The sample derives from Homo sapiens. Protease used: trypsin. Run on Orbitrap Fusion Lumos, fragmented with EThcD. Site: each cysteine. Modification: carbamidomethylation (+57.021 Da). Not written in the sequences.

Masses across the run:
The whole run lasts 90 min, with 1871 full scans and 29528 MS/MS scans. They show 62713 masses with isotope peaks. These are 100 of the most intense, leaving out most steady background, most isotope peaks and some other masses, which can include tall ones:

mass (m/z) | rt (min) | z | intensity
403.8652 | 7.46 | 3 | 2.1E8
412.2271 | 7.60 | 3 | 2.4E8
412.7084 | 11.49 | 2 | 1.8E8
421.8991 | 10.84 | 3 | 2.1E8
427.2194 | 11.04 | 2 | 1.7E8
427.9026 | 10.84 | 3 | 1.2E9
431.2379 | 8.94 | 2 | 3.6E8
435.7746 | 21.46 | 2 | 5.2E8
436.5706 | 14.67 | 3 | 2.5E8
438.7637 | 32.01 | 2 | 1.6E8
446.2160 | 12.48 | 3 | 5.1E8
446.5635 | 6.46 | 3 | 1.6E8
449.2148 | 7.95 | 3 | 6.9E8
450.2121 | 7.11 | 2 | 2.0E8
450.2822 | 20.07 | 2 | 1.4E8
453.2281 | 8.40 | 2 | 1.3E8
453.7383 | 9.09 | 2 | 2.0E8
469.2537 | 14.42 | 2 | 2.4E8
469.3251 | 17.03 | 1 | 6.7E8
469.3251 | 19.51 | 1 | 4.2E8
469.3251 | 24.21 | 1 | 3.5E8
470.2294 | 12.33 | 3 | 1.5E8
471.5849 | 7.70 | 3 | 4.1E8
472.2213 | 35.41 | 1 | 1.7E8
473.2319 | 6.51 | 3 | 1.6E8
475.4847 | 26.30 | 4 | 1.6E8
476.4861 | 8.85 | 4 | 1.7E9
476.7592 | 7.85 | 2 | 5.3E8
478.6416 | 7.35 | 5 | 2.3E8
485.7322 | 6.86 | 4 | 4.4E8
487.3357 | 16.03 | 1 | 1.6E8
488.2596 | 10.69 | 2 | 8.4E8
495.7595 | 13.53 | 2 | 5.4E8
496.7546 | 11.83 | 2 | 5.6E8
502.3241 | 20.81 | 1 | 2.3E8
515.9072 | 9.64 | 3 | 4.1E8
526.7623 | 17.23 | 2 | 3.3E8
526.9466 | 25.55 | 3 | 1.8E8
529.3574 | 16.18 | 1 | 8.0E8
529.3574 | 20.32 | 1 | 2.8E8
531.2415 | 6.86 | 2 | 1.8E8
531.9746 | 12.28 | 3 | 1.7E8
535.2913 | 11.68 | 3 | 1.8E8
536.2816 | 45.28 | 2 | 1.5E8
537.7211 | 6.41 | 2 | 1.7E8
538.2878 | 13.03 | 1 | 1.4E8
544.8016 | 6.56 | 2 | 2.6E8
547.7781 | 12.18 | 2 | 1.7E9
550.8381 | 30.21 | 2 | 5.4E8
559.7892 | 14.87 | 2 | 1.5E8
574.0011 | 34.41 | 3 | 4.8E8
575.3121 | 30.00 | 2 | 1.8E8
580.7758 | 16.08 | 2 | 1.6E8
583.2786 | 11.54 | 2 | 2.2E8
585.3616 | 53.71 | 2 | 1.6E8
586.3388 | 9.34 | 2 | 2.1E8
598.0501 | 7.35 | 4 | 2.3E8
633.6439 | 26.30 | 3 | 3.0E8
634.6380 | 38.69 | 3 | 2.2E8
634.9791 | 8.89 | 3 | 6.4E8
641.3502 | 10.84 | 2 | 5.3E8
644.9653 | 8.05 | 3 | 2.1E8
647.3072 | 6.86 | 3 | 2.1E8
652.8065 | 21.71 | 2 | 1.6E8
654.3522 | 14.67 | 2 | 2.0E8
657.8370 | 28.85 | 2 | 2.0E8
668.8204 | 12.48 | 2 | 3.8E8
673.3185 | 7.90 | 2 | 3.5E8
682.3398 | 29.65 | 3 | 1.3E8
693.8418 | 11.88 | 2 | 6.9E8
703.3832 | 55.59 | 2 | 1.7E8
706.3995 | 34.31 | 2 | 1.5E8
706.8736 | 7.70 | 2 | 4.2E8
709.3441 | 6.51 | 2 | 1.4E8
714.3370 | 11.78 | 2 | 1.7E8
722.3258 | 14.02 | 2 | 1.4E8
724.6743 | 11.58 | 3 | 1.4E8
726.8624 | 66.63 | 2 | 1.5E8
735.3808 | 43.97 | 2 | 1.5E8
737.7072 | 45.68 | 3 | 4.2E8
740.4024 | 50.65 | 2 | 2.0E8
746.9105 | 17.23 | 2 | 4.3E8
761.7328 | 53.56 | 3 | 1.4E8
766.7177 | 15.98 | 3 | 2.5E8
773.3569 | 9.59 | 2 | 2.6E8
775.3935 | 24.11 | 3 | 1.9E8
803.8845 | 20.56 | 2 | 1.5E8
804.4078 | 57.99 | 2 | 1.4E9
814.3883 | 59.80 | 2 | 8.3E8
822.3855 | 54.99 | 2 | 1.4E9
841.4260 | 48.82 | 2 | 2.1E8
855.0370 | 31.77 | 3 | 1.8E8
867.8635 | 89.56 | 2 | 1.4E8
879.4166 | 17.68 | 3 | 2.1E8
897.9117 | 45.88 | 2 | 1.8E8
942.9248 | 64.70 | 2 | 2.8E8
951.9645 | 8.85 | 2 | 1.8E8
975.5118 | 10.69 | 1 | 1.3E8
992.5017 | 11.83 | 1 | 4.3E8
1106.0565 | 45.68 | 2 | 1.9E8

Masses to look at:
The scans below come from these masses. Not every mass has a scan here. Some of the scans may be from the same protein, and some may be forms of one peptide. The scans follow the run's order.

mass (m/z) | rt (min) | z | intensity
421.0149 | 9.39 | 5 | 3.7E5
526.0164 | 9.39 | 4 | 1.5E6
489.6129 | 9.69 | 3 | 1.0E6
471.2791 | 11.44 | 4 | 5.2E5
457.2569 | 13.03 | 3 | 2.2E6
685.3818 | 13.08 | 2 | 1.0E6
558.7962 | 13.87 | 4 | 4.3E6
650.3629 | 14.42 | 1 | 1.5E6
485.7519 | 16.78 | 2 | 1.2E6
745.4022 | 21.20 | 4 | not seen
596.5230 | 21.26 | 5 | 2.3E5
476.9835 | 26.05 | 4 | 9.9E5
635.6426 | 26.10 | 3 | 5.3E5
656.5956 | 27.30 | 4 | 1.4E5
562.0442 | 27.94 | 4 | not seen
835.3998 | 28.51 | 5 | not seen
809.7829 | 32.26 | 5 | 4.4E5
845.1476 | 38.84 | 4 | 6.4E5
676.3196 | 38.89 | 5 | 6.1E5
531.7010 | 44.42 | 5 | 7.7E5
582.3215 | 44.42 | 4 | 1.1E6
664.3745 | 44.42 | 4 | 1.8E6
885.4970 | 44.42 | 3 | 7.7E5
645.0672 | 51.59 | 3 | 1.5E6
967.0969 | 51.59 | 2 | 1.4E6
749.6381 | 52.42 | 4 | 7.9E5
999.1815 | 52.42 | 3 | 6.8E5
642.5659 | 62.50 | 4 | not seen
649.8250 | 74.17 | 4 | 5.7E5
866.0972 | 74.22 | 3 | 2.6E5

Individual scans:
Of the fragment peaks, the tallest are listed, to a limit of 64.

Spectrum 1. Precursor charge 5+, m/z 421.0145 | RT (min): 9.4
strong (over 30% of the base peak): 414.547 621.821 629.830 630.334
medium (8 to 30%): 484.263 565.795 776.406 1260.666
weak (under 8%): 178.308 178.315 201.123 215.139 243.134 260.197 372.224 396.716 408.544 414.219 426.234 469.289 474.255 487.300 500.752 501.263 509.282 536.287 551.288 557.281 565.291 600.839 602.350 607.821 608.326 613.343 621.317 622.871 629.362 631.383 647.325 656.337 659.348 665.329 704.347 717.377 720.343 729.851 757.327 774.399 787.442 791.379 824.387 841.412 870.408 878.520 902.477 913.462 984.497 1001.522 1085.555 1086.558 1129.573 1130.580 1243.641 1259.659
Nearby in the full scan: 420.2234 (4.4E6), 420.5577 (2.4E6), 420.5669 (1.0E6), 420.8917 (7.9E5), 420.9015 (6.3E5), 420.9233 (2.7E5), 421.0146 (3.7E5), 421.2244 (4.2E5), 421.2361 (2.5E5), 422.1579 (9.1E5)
Peaks accounted for: 215.139 b2 +IT, 607.821 c10++, 665.329 c11++ +D, 729.851 c12++ +E, 372.224 y3-NH3, 551.288 b5-H2O
Peptide call: ITEQPLKEEEDEDRKNK (80%)
From: Ermin (ERMN, Q8TAM6), if the peptide is right

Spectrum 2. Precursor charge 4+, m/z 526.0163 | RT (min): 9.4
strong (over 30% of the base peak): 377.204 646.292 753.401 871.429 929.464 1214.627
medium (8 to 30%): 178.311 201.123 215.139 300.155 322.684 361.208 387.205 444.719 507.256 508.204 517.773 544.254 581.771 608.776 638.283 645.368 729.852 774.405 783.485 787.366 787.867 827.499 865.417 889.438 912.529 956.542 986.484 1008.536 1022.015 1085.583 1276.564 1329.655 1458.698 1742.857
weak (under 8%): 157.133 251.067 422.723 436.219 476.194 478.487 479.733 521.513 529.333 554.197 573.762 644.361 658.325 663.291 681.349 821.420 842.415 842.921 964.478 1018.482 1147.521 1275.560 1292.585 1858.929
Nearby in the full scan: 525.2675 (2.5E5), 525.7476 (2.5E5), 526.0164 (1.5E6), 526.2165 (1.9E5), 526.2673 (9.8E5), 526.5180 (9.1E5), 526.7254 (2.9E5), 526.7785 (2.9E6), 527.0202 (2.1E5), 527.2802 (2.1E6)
Peaks accounted for: 581.771 y9++, 646.292 y10++ +E, 529.333 z4, 644.361 z5 +D, 322.684 z5++, 387.205 z6++ +E, 444.719 z7++ +D, 573.762 z9++ +EE, 1275.560 z10 +E, 638.283 z10++, 871.429 z14++, 215.139 b2 +IT, 361.208 c3 +ITE, 827.499 c7, 956.542 c8 +E, 1085.583 c9 +E, 1214.627 c10 +E, 1329.655 c11 +D, 1458.698 c12 +E, 729.852 c12++, 787.366 c13++ +D, 865.417 c14++ +R, 929.464 c15++ +K, 986.484 c16++ +N, 645.368 z5+H, 889.438 z7+H, 1018.482 z8+H, 1147.521 z9+H, 1276.564 z10+H, 1742.857 z14+H, 521.513 prec-H2O++++, 787.867 c13++ 13C
Peptide call: ITEQPLKEEEDEDRKNK (99%)
From: Ermin (ERMN, Q8TAM6)

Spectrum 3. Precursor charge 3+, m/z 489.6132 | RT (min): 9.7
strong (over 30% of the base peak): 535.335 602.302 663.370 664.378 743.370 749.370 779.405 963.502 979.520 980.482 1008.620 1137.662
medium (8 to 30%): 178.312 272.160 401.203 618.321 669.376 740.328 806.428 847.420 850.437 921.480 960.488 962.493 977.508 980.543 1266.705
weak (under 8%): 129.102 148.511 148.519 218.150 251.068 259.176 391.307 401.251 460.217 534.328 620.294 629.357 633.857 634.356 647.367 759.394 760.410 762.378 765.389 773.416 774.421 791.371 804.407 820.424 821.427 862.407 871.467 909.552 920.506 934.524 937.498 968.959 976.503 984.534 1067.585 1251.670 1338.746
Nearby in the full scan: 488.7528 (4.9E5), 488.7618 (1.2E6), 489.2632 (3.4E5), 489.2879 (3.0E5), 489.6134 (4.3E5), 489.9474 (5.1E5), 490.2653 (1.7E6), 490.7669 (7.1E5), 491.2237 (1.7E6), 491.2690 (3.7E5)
Peaks accounted for: 218.150 y2 +AK, 759.394 y7, 984.534 y9 +PK, 460.217 z4, 743.370 z7 +SPV, 871.467 z8 +K, 1067.585 z10 +VP, 1251.670 z12 +SP, 401.251 c4, 909.552 c9, 1008.620 c10 +V, 1137.662 c11 +E, 1266.705 c12 +E, 633.857 c12++, 669.376 c13++ +A, 129.102 y1-H2O, 259.176 a3, 634.356 c12++ 13C
Peptide call: AKSPVPKSPVEEAK (99%)
From: Neurofilament medium polypeptide (NEFM, P07197)

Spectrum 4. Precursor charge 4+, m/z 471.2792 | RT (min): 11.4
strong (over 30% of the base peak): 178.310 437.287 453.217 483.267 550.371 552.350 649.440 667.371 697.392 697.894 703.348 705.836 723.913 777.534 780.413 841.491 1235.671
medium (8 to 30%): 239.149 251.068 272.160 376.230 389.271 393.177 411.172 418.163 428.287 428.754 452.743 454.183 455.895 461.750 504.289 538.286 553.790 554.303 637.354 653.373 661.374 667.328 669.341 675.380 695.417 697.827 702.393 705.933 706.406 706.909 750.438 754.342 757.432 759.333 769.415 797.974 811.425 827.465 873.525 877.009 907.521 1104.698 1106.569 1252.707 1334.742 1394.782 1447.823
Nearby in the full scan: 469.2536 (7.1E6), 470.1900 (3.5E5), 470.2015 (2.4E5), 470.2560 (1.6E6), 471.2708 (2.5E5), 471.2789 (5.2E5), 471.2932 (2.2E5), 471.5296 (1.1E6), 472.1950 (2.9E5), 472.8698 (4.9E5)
Peaks accounted for: 675.380 y13++, 667.328 z7, 780.413 z8 +L, 1106.569 z11 +QPT, 553.790 z11++, 667.371 z13++ +VK, 723.913 z14++ +L, 437.287 c4, 550.371 c5 +L, 649.440 c6 +V, 777.534 c7 +K, 389.271 c7++, 552.350 c10++ +QPT, 705.933 c13++ +LHG, 797.974 c15++ +SP, 841.491 c16++ +S, 877.009 c17++ +A, 1235.671 z12+H, 1334.742 z13+H, 1447.823 z14+H
Peptide call: KPPPLVKQPTLHGSPSAK (99%)
From: Protein piccolo (PCLO, Q9Y6V0)

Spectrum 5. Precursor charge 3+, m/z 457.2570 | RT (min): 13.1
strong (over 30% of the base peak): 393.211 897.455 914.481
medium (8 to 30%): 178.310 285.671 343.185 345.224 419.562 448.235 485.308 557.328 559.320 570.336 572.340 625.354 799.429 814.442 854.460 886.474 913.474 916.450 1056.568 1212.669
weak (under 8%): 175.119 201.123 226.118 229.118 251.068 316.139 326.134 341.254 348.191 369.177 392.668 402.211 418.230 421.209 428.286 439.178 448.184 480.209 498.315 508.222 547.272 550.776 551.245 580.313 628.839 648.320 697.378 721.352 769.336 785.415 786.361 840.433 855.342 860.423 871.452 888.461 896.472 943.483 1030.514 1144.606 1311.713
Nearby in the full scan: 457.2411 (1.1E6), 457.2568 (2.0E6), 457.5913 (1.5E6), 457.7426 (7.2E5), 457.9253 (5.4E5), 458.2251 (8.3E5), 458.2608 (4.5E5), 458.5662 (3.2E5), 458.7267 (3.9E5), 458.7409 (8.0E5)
Peaks accounted for: 175.119 y1 +R, 580.313 y10++, 628.839 y11++ +P, 419.562 y11+++, 557.328 z4, 799.429 z6 +NQ, 1030.514 z9 +SGS, 341.254 c3 +IPL, 428.286 c4 +S, 485.308 c5 +G, 572.340 c6 +S, 814.442 c8 +NQ, 943.483 c9 +E, 1056.568 c10 +I, 1212.669 c11 +R, 1144.606 z10+H
Peptide call: IPLSGSNQEIRR (99%)
From: Ermin (ERMN, Q8TAM6)

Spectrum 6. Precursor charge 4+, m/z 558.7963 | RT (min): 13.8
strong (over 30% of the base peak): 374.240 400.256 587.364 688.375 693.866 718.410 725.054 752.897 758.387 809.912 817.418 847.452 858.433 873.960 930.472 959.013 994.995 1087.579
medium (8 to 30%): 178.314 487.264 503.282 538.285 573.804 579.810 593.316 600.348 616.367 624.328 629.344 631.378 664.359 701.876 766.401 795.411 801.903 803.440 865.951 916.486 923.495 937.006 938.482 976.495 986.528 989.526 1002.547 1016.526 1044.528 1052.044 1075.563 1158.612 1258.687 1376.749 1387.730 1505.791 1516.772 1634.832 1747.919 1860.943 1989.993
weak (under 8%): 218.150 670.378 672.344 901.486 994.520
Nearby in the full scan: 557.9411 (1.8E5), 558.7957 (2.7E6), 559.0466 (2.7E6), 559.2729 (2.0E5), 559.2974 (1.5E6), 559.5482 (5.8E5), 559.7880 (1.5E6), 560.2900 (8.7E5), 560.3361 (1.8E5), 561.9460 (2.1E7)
Peaks accounted for: 218.150 y2 +AK, 503.282 y5 +VAD, 616.367 y6 +L, 1002.547 y9 +KEE, 701.876 y13++, 766.401 y14++ +E, 809.912 y15++ +S, 873.960 y16++ +K, 938.482 y17++ +E, 487.264 z5, 600.348 z6 +L, 858.433 z8 +EE, 986.528 z9 +K, 1087.579 z10 +T, 1158.612 z11 +A, 579.810 z11++, 629.344 z12++ +V, 693.866 z13++ +E, 758.387 z14++ +E, 801.903 z15++ +S, 865.951 z16++ +K, 930.472 z17++ +E, 994.995 z18++ +E, 1044.528 z19++ +V, 672.344 b18+++, 374.240 c3 +KVE, 631.378 c5 +EK, 718.410 c6 +S, 847.452 c7 +E, 976.495 c8 +E, 1075.563 c9 +V, 538.285 c9++, 573.804 c10++ +A, 624.328 c11++ +T, 688.375 c12++ +K, 752.897 c13++ +E, 817.418 c14++ +E, 923.495 c16++ +LV, 959.013 c17++ +A, 1016.526 c18++ +D, 1052.044 c19++ +A, 1258.687 z12+H, 1387.730 z13+H, 1516.772 z14+H, 1860.943 z17+H, 1989.993 z18+H, 400.256 int. VATK
Peptide call: KVEEKSEEVATKEELVADAK (99%)
From: Neurofilament medium polypeptide (NEFM, P07197)

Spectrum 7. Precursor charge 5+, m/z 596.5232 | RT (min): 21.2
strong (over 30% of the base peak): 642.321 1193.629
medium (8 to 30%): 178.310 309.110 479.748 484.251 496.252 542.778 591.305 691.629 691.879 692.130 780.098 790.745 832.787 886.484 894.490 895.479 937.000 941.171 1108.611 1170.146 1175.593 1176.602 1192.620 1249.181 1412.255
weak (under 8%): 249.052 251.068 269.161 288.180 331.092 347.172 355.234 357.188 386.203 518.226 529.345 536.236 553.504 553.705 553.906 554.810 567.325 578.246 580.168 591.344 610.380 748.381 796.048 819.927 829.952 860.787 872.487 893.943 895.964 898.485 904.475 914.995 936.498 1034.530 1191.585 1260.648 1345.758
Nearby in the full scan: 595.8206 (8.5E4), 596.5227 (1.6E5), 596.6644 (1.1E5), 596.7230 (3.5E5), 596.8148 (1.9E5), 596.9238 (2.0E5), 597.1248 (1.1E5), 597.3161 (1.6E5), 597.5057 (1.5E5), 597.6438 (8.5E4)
Peaks accounted for: 553.504 y26^5, 610.380 z5, 936.498 z17++, 780.098 z21+++, 832.787 z23+++ +TG, 484.251 c5, 642.321 c7 +TG, 1108.611 c11, 554.810 c11++, 790.745 c23+++, 860.787 c25+++ +LP, 898.485 c26+++ +L, 941.171 c27+++ +Q, 553.705 y26^5 13C, 553.906 y26^5 13C2
Peptide call: SQPPGTGKPIQGPTQTPQTDHAKLPLQR (80%)
From: Protein piccolo (PCLO, Q9Y6V0), if the peptide is right

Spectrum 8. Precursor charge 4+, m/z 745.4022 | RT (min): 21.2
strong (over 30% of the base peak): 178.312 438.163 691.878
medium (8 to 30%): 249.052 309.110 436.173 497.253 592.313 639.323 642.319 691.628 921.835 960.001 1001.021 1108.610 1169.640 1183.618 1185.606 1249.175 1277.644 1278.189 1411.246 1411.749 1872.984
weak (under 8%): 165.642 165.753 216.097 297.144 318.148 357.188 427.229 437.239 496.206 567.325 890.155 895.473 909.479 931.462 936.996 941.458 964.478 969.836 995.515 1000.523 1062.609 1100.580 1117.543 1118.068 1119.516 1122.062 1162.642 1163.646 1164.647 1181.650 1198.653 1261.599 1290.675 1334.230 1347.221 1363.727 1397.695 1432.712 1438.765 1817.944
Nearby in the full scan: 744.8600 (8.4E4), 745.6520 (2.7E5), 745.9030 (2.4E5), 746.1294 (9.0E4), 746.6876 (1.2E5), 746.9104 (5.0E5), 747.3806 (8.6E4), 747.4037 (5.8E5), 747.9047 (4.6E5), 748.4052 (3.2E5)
Peaks accounted for: 921.835 y26+++, 691.628 y26++++, 1162.642 z10, 1000.523 z18++, 1169.640 z21++ +KPI, 216.097 b2 +SQ, 427.229 c4, 642.319 c7 +GTG, 1108.610 c11, 1363.727 c14 +GPT, 1817.944 c18, 909.479 c18++, 960.001 c19++ +T, 1185.606 c23++, 1290.675 c25++ +LP, 1347.221 c26++ +L, 1411.246 c27++ +Q, 1062.609 z9+H, 1163.646 z10+H, 1872.984 z17+H, 691.878 y26++++ 13C, 1001.021 z18++ 13C, 1164.647 z10+H 13C, 1411.749 c27++ 13C
Peptide call: SQPPGTGKPIQGPTQTPQTDHAKLPLQR (90%)
From: Protein piccolo (PCLO, Q9Y6V0)

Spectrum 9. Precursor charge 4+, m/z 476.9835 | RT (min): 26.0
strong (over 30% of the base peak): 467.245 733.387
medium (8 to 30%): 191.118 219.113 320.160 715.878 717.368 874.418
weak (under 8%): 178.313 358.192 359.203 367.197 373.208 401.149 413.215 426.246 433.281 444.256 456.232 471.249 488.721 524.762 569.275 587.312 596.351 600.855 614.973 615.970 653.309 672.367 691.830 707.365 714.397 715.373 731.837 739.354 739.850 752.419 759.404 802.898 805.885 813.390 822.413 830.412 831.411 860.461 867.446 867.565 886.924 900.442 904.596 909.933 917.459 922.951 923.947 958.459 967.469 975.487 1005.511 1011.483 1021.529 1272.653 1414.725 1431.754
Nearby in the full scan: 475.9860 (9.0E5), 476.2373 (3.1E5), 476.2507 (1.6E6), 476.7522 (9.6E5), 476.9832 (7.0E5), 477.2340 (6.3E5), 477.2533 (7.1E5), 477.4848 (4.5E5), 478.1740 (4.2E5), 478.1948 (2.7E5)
Peaks accounted for: 456.232 y7++, 524.762 y8++ +H, 739.850 y12++, 569.275 y14+++ +VQ, 653.309 z5, 731.837 z12++, 444.256 c4, 672.367 c6 +LD, 759.404 c7 +S, 874.418 c8 +D, 1011.483 c9 +H, 691.830 c12++ +LEE, 805.885 c14++ +DI
Peptide call: AQVQLDSDHLEEDIHR (90%)
From: Neurofilament medium polypeptide (NEFM, P07197)

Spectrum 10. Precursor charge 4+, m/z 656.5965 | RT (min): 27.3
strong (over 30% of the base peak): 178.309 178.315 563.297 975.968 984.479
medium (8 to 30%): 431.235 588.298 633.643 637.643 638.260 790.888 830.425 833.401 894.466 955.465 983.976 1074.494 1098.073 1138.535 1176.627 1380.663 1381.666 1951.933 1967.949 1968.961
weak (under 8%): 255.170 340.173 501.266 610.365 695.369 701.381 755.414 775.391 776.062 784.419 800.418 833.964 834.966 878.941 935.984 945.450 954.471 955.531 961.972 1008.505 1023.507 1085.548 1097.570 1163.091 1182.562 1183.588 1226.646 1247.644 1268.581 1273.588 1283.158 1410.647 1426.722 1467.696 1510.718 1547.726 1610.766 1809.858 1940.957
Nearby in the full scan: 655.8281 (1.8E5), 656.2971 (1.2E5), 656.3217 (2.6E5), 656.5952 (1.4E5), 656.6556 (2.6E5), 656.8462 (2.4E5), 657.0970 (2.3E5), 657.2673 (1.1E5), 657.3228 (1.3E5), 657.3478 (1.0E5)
Peaks accounted for: 501.266 y16+++, 878.941 z19++, 1097.570 z23++, 431.235 c4, 755.414 c7 +LPN, 955.531 c9 +LS, 1226.646 c12 +SPS, 1426.722 c14 +AE, 1008.505 c21++, 1085.548 c23++ +GP, 1247.644 c26++ +APR, 610.365 z6+H, 1098.073 z23++ 13C
Peptide call: AADRLPNLSSPSAEGPPGPPSGPAPRK (90%)
From: Target of Myb1 membrane trafficking protein (TOM1, O60784)

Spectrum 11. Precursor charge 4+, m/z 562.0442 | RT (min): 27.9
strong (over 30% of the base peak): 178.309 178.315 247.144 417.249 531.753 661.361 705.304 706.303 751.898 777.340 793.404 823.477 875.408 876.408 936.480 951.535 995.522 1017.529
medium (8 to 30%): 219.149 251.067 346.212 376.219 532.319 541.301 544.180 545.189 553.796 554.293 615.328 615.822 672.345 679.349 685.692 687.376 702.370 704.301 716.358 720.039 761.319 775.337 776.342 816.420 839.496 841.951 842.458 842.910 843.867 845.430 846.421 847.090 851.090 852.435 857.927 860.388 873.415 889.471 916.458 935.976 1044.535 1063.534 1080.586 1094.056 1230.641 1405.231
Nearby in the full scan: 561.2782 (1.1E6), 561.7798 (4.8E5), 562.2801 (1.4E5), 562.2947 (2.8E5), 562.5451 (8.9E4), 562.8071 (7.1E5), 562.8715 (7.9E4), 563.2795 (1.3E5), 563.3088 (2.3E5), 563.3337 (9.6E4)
Peaks accounted for: 720.039 y18+++, 615.328 z5, 873.415 z7 +EE, 679.349 z11++, 793.404 z13++ +EV, 857.927 z14++ +E, 935.976 z15++ +R, 685.692 z17+++ +AL, 376.219 c4, 532.319 c5 +R, 661.361 c6 +E, 889.471 c8 +EV, 1017.529 c9 +Q, 687.376 c12++ +SLR, 751.898 c13++ +E, 816.420 c14++ +E, 916.458 c16++ +AE, 1044.535 c18++ +KQ, 1230.641 z10+H
Peptide call: SSALREEVQSLREEAEKQR (99%)
From: Nuclear mitotic apparatus protein 1 (NUMA1, Q14980)
Looks chimeric with: FVVAPGEDMR (2+, m/z 560.78): 247.144 b2, 346.212 b3, 417.249 b4, 704.301 y6, 775.337 y7

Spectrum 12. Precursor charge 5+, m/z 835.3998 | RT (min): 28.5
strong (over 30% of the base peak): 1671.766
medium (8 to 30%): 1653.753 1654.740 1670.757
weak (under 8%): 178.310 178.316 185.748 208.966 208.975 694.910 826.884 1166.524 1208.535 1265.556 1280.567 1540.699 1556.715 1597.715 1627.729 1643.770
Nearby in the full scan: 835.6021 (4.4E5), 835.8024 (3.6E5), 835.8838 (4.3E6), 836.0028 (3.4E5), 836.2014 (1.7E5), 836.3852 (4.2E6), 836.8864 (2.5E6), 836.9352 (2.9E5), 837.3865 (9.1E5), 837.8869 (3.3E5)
Peaks accounted for: 1597.715 b14-NH3
Peptide call: KHEEVSQFKEEGDASEDSPLSSASSQAVTPDEQPTLGKK (60%)
From: Ermin (ERMN, Q8TAM6), if the peptide is right

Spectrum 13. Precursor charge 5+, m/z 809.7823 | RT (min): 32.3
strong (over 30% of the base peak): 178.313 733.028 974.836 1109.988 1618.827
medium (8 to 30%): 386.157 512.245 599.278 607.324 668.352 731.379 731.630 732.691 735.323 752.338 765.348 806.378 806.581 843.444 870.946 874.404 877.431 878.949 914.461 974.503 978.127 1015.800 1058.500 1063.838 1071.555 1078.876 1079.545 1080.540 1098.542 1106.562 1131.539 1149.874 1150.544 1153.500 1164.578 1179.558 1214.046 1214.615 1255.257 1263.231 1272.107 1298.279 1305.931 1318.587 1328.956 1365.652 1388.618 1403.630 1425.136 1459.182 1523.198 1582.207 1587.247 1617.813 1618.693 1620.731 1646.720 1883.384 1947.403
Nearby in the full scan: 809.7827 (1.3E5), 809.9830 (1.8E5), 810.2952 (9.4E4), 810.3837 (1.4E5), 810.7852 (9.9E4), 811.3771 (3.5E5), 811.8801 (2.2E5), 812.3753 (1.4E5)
Peaks accounted for: 607.324 y11++, 843.444 y16++, 878.949 y17++ +A, 877.431 y26+++, 870.946 z17++, 914.461 z18++ +S, 1106.562 z22++, 1272.107 z25++ +SED, 1149.874 z33+++, 512.245 c4, 599.278 c5 +S, 874.404 c7 +QF, 1131.539 c9 +KE, 752.338 c13++, 1109.988 c20++, 1153.500 c21++ +S, 1425.136 c27++, 1263.231 c36+++, 1305.931 c37+++ +K, 806.378 prec-NH3^5, 806.581 prec-NH3^5 13C
Peptide call: HEEVSQFKEEGDASEDSPLSSASSQAVTPDEQPTLGKK (90%)
From: Ermin (ERMN, Q8TAM6)

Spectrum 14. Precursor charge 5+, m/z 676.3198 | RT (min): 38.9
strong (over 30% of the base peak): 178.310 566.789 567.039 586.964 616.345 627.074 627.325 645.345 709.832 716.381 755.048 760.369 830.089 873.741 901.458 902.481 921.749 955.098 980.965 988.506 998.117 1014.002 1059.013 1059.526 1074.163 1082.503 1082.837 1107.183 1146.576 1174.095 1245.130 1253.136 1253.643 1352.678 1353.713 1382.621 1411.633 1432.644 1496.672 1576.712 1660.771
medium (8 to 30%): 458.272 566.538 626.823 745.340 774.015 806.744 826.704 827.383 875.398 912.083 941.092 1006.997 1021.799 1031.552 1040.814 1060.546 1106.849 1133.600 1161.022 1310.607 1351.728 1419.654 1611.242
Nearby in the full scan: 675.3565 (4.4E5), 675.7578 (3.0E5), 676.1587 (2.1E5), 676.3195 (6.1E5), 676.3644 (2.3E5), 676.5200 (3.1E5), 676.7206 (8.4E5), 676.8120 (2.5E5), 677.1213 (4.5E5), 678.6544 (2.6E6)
Peaks accounted for: 645.345 z5, 760.369 z6 +D, 875.398 z7 +D, 709.832 z11++, 774.015 z19+++, 826.704 z21+++ +SA, 921.749 z24+++ +TPS, 616.345 c5, 988.506 c9, 1146.576 c11 +AS, 1576.712 c15, 980.965 c18++ +DLR, 1059.013 c19++ +R, 873.741 c23+++, 912.083 c24+++ +D, 955.098 c25+++ +E, 1074.163 c28+++ +QKT, 1419.654 z11+H, 716.381 c6-H
Peptide call: WLLEGTPSSASEGDEDLRRQMQDDEQKTR (90%)
From: Paralemmin-1 (PALM, O75781)

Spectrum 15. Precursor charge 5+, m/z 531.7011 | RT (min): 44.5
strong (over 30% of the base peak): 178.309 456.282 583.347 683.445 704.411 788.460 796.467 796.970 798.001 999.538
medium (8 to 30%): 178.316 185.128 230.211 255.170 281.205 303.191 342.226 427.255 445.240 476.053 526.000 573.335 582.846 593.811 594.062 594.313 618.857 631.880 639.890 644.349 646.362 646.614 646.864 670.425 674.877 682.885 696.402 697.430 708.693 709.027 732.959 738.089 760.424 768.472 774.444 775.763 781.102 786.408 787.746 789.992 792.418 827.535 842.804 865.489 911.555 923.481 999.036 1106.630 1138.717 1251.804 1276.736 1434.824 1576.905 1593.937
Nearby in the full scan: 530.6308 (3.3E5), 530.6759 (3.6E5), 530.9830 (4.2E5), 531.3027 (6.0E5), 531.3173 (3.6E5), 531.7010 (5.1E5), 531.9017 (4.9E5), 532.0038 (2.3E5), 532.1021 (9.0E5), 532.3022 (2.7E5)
Peaks accounted for: 788.460 z7, 445.240 c4, 573.335 c5 +K, 593.811 c10++, 999.036 c17++, 775.763 c20+++ +SLK, 670.425 y12-H2O++, 594.313 c10++ 13C, 999.538 c17++ 13C
Peptide call: VAQEKDQLQEQLQALKESLKVTK (90%)
From: Nuclear mitotic apparatus protein 1 (NUMA1, Q14980)

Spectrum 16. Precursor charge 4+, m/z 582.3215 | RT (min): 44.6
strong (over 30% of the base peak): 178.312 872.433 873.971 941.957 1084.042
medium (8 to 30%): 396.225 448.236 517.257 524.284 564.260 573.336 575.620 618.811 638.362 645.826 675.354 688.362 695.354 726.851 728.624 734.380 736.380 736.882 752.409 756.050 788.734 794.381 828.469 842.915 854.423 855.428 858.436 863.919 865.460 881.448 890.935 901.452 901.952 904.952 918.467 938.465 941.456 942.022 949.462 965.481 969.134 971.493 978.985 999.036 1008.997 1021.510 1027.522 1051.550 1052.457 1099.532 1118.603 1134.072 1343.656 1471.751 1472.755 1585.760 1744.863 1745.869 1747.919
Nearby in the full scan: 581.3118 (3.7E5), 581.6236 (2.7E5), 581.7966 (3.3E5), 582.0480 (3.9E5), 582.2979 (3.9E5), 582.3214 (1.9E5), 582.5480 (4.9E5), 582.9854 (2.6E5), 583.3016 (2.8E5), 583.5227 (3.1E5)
Peaks accounted for: 828.469 y14++, 942.022 z16++, 573.336 c5, 688.362 c6 +D, 999.036 c17++
Peptide call: VAQEKDQLQEQLQALKESLK (60%)
From: Nuclear mitotic apparatus protein 1 (NUMA1, Q14980), if the peptide is right

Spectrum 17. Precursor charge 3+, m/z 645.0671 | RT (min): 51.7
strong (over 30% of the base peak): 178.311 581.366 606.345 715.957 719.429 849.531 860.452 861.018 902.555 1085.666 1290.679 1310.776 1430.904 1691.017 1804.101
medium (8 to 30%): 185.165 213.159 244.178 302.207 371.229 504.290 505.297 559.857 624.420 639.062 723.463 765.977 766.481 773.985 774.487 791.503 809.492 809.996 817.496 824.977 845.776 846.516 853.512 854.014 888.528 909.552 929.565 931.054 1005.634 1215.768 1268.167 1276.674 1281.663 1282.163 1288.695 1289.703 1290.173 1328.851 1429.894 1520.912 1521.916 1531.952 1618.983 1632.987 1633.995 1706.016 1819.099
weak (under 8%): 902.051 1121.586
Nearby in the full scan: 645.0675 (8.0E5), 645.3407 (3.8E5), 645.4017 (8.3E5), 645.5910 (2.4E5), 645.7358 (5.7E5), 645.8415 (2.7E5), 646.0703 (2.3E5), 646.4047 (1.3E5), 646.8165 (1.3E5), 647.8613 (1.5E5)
Peaks accounted for: 559.857 y10++, 723.463 y13++ +TLL, 773.985 y14++ +T, 1633.995 y15 +S, 817.496 y15++, 861.018 y16++ +S, 244.178 z2 +IK, 624.420 z6, 849.531 z8 +QP, 1005.634 z9 +R, 1215.768 z11 +LP, 1328.851 z12 +L, 1429.894 z13 +T, 765.977 z14++ +T, 809.492 z15++ +S, 909.552 z17++ +LS, 213.159 b2 +VL, 505.297 c5, 606.345 c6 +T, 719.429 c7 +L, 929.565 c9 +LP, 1085.666 c10 +R, 1310.776 c12 +QP, 1520.912 c14 +LP, 1691.017 c16 +LG, 1804.101 c17 +I, 902.555 c17++, 302.207 z3+H, 1430.904 z13+H, 1531.952 z14+H, 1618.983 z15+H, 1706.016 z16+H, 1819.099 z17+H, 504.290 c5-H, 1632.987 c15-H, 185.165 a2, 639.062 prec-H2O+++, 774.487 y14++ 13C, 809.996 z15++ 13C, 1521.916 c14 13C
Peptide call: VLSSTTLLPRQPLPLGIK (99%)
From: Paralemmin-1 (PALM, O75781)

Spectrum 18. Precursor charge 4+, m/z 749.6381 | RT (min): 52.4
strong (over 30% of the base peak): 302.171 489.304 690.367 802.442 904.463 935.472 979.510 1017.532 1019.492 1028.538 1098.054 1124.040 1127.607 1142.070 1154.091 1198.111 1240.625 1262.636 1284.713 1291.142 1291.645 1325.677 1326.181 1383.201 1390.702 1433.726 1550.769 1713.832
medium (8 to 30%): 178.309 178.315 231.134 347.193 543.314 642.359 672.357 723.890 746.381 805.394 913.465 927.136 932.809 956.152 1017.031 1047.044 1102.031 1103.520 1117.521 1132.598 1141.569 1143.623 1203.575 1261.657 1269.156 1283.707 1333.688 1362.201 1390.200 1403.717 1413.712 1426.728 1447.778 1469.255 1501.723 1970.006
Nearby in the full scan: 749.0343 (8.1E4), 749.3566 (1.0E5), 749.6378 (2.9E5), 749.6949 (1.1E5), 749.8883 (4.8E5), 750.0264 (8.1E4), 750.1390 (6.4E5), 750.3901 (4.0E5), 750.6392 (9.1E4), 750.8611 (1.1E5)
Peaks accounted for: 489.304 y5, 1143.623 y11, 1269.156 y23++, 1333.688 y24++ +E, 802.442 z8, 1028.538 z10 +EP, 1127.607 z11 +V, 1283.707 z12 +R, 642.359 z12++, 723.890 z13++ +Y, 1047.044 z19++, 1154.091 z21++ +DV, 1325.677 z24++ +ELT, 1390.200 z25++ +E, 927.136 z25+++, 347.193 c3 +ISE, 690.367 c6 +ELT, 805.394 c7 +D, 904.463 c8 +V, 1019.492 c9 +D, 1203.575 c11 +SP, 1413.712 c13 +LP, 1550.769 c14 +H, 1713.832 c15 +Y, 935.472 c16++ +R, 1098.054 c19++ +VEP, 1141.569 c20++ +S, 1198.111 c21++ +L, 1262.636 c22++ +E, 1291.142 c23++ +G, 1383.201 c25++ +AL, 1433.726 c26++ +T, 956.152 c26+++, 231.134 y2-NH3, 1284.713 z12+H, 1447.778 z13+H, 302.171 a3, 1142.070 c20++ 13C, 1291.645 c23++ 13C, 1326.181 z24++ 13C, 1390.702 z25++ 13C
Peptide call: ISEELTDVDSPLPHYRVEPSLEGALTK (99%)
From: Ermin (ERMN, Q8TAM6)

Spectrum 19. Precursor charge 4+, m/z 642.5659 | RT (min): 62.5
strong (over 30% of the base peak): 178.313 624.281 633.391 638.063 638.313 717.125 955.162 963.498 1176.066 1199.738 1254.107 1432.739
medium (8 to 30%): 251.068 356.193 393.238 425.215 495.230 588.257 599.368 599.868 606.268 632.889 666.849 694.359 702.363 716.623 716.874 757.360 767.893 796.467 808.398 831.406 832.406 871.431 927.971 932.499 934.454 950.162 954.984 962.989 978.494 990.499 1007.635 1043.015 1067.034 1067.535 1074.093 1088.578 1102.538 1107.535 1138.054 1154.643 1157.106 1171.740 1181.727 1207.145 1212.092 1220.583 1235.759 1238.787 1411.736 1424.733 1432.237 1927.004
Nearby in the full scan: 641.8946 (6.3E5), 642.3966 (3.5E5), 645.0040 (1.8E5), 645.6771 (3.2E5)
Peaks accounted for: 757.360 y13++, 1067.034 y18++, 990.499 z17++, 1102.538 z19++ +SH, 1138.054 z20++ +A, 702.363 c6, 871.431 c15++, 927.971 c16++ +L, 978.494 c17++ +T, 1043.015 c18++ +E, 1107.535 c19++ +E, 1176.066 c20++ +H, 356.193 z3+H, 638.063 prec-H2O++++, 638.313 prec-NH3++++, 1067.535 y18++ 13C
Peptide call: EFASHLQQLQDALNELTEEHSK (99%)
From: Nuclear mitotic apparatus protein 1 (NUMA1, Q14980)

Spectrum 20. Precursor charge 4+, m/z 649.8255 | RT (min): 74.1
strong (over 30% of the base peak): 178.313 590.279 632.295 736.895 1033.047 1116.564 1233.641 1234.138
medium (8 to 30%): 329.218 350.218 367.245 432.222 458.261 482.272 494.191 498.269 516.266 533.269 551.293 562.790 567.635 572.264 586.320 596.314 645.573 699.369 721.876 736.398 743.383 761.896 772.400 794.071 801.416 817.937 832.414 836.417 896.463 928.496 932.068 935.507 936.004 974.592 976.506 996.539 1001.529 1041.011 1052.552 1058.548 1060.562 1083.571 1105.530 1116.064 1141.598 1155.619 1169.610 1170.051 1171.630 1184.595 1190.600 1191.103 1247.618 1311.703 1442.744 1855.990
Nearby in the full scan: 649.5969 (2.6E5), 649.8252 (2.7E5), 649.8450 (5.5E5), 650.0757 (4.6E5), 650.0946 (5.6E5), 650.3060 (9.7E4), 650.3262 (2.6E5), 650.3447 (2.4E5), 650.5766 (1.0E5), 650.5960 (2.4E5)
Peaks accounted for: 817.937 y14++, 1060.562 y19++, 1190.600 y21++ +ME, 794.071 y21+++, 432.222 z7++, 1052.552 z19++, 494.191 c4, 1041.011 c19++, 1105.530 c20++ +E, 1170.051 c21++ +E, 516.266 y4-NH3, 1116.564 y20-NH3++, 645.573 prec-NH3++++, 1191.103 y21++ 13C
Peptide call: SEMEEALTAITEELAVSMKEEKK (90%)
From: Neurofilament medium polypeptide (NEFM, P07197)

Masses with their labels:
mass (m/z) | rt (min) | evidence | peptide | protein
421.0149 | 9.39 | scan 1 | ITEQPLKEEEDEDRKNK (uncertain) | ERMN, if the peptide is right
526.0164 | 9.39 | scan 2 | ITEQPLKEEEDEDRKNK | ERMN
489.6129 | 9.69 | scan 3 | AKSPVPKSPVEEAK | NEFM
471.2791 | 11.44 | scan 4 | KPPPLVKQPTLHGSPSAK | PCLO
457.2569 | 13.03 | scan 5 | IPLSGSNQEIRR | ERMN
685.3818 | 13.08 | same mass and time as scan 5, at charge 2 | IPLSGSNQEIRR | ERMN
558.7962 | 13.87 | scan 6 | KVEEKSEEVATKEELVADAK | NEFM
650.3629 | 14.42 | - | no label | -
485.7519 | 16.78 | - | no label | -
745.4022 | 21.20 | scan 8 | SQPPGTGKPIQGPTQTPQTDHAKLPLQR | PCLO
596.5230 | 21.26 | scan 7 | SQPPGTGKPIQGPTQTPQTDHAKLPLQR (uncertain) | PCLO, if the peptide is right
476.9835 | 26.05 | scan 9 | AQVQLDSDHLEEDIHR | NEFM
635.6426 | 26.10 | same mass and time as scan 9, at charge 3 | AQVQLDSDHLEEDIHR | NEFM
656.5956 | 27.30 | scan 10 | AADRLPNLSSPSAEGPPGPPSGPAPRK | TOM1
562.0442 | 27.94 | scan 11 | SSALREEVQSLREEAEKQR | NUMA1
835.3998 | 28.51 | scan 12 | KHEEVSQFKEEGDASEDSPLSSASSQAVTPDEQPTLGKK (uncertain) | ERMN, if the peptide is right
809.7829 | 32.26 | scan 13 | HEEVSQFKEEGDASEDSPLSSASSQAVTPDEQPTLGKK | ERMN
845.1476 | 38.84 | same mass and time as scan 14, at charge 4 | WLLEGTPSSASEGDEDLRRQMQDDEQKTR | PALM
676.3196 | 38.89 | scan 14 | WLLEGTPSSASEGDEDLRRQMQDDEQKTR | PALM
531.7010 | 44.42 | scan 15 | VAQEKDQLQEQLQALKESLKVTK | NUMA1
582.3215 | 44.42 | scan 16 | VAQEKDQLQEQLQALKESLK (uncertain) | NUMA1, if the peptide is right
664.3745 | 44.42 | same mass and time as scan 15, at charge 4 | VAQEKDQLQEQLQALKESLKVTK | NUMA1
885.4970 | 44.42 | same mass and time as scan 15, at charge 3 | VAQEKDQLQEQLQALKESLKVTK | NUMA1
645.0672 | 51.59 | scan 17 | VLSSTTLLPRQPLPLGIK | PALM
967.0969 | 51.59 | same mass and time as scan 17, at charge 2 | VLSSTTLLPRQPLPLGIK | PALM
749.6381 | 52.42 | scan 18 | ISEELTDVDSPLPHYRVEPSLEGALTK | ERMN
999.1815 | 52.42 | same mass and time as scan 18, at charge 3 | ISEELTDVDSPLPHYRVEPSLEGALTK | ERMN
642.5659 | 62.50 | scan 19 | EFASHLQQLQDALNELTEEHSK | NUMA1
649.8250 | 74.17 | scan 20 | SEMEEALTAITEELAVSMKEEKK | NEFM
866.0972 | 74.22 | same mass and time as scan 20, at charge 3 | SEMEEALTAITEELAVSMKEEKK | NEFM

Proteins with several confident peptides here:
- Scans 2, 5, 13 and 18: 4 peptides of Ermin (ERMN, Q8TAM6). These scans cover residues 29-55, 118-129, 134-150 and 210-247 of its 284 residues. Scans 1 and 12 may belong here too.
- Scans 3, 6, 9 and 20: 4 peptides of Neurofilament medium polypeptide (NEFM, P07197). These scans cover residues 169-184, 467-489, 587-606 and 678-691 of its 916 residues.
- Scans 4 and 8: 2 peptides of Protein piccolo (PCLO, Q9Y6V0). These scans cover residues 249-276 and 702-719 of its 5142 residues. Scan 7 may belong here too.
- Scans 11, 15 and 19: 3 peptides of Nuclear mitotic apparatus protein 1 (NUMA1, Q14980). These scans cover residues 329-350, 693-715 and 1287-1305 of its 2115 residues. Scan 16 may belong here too.
- Scans 14 and 17: 2 peptides of Paralemmin-1 (PALM, O75781). These scans cover residues 54-82 and 187-204 of its 387 residues.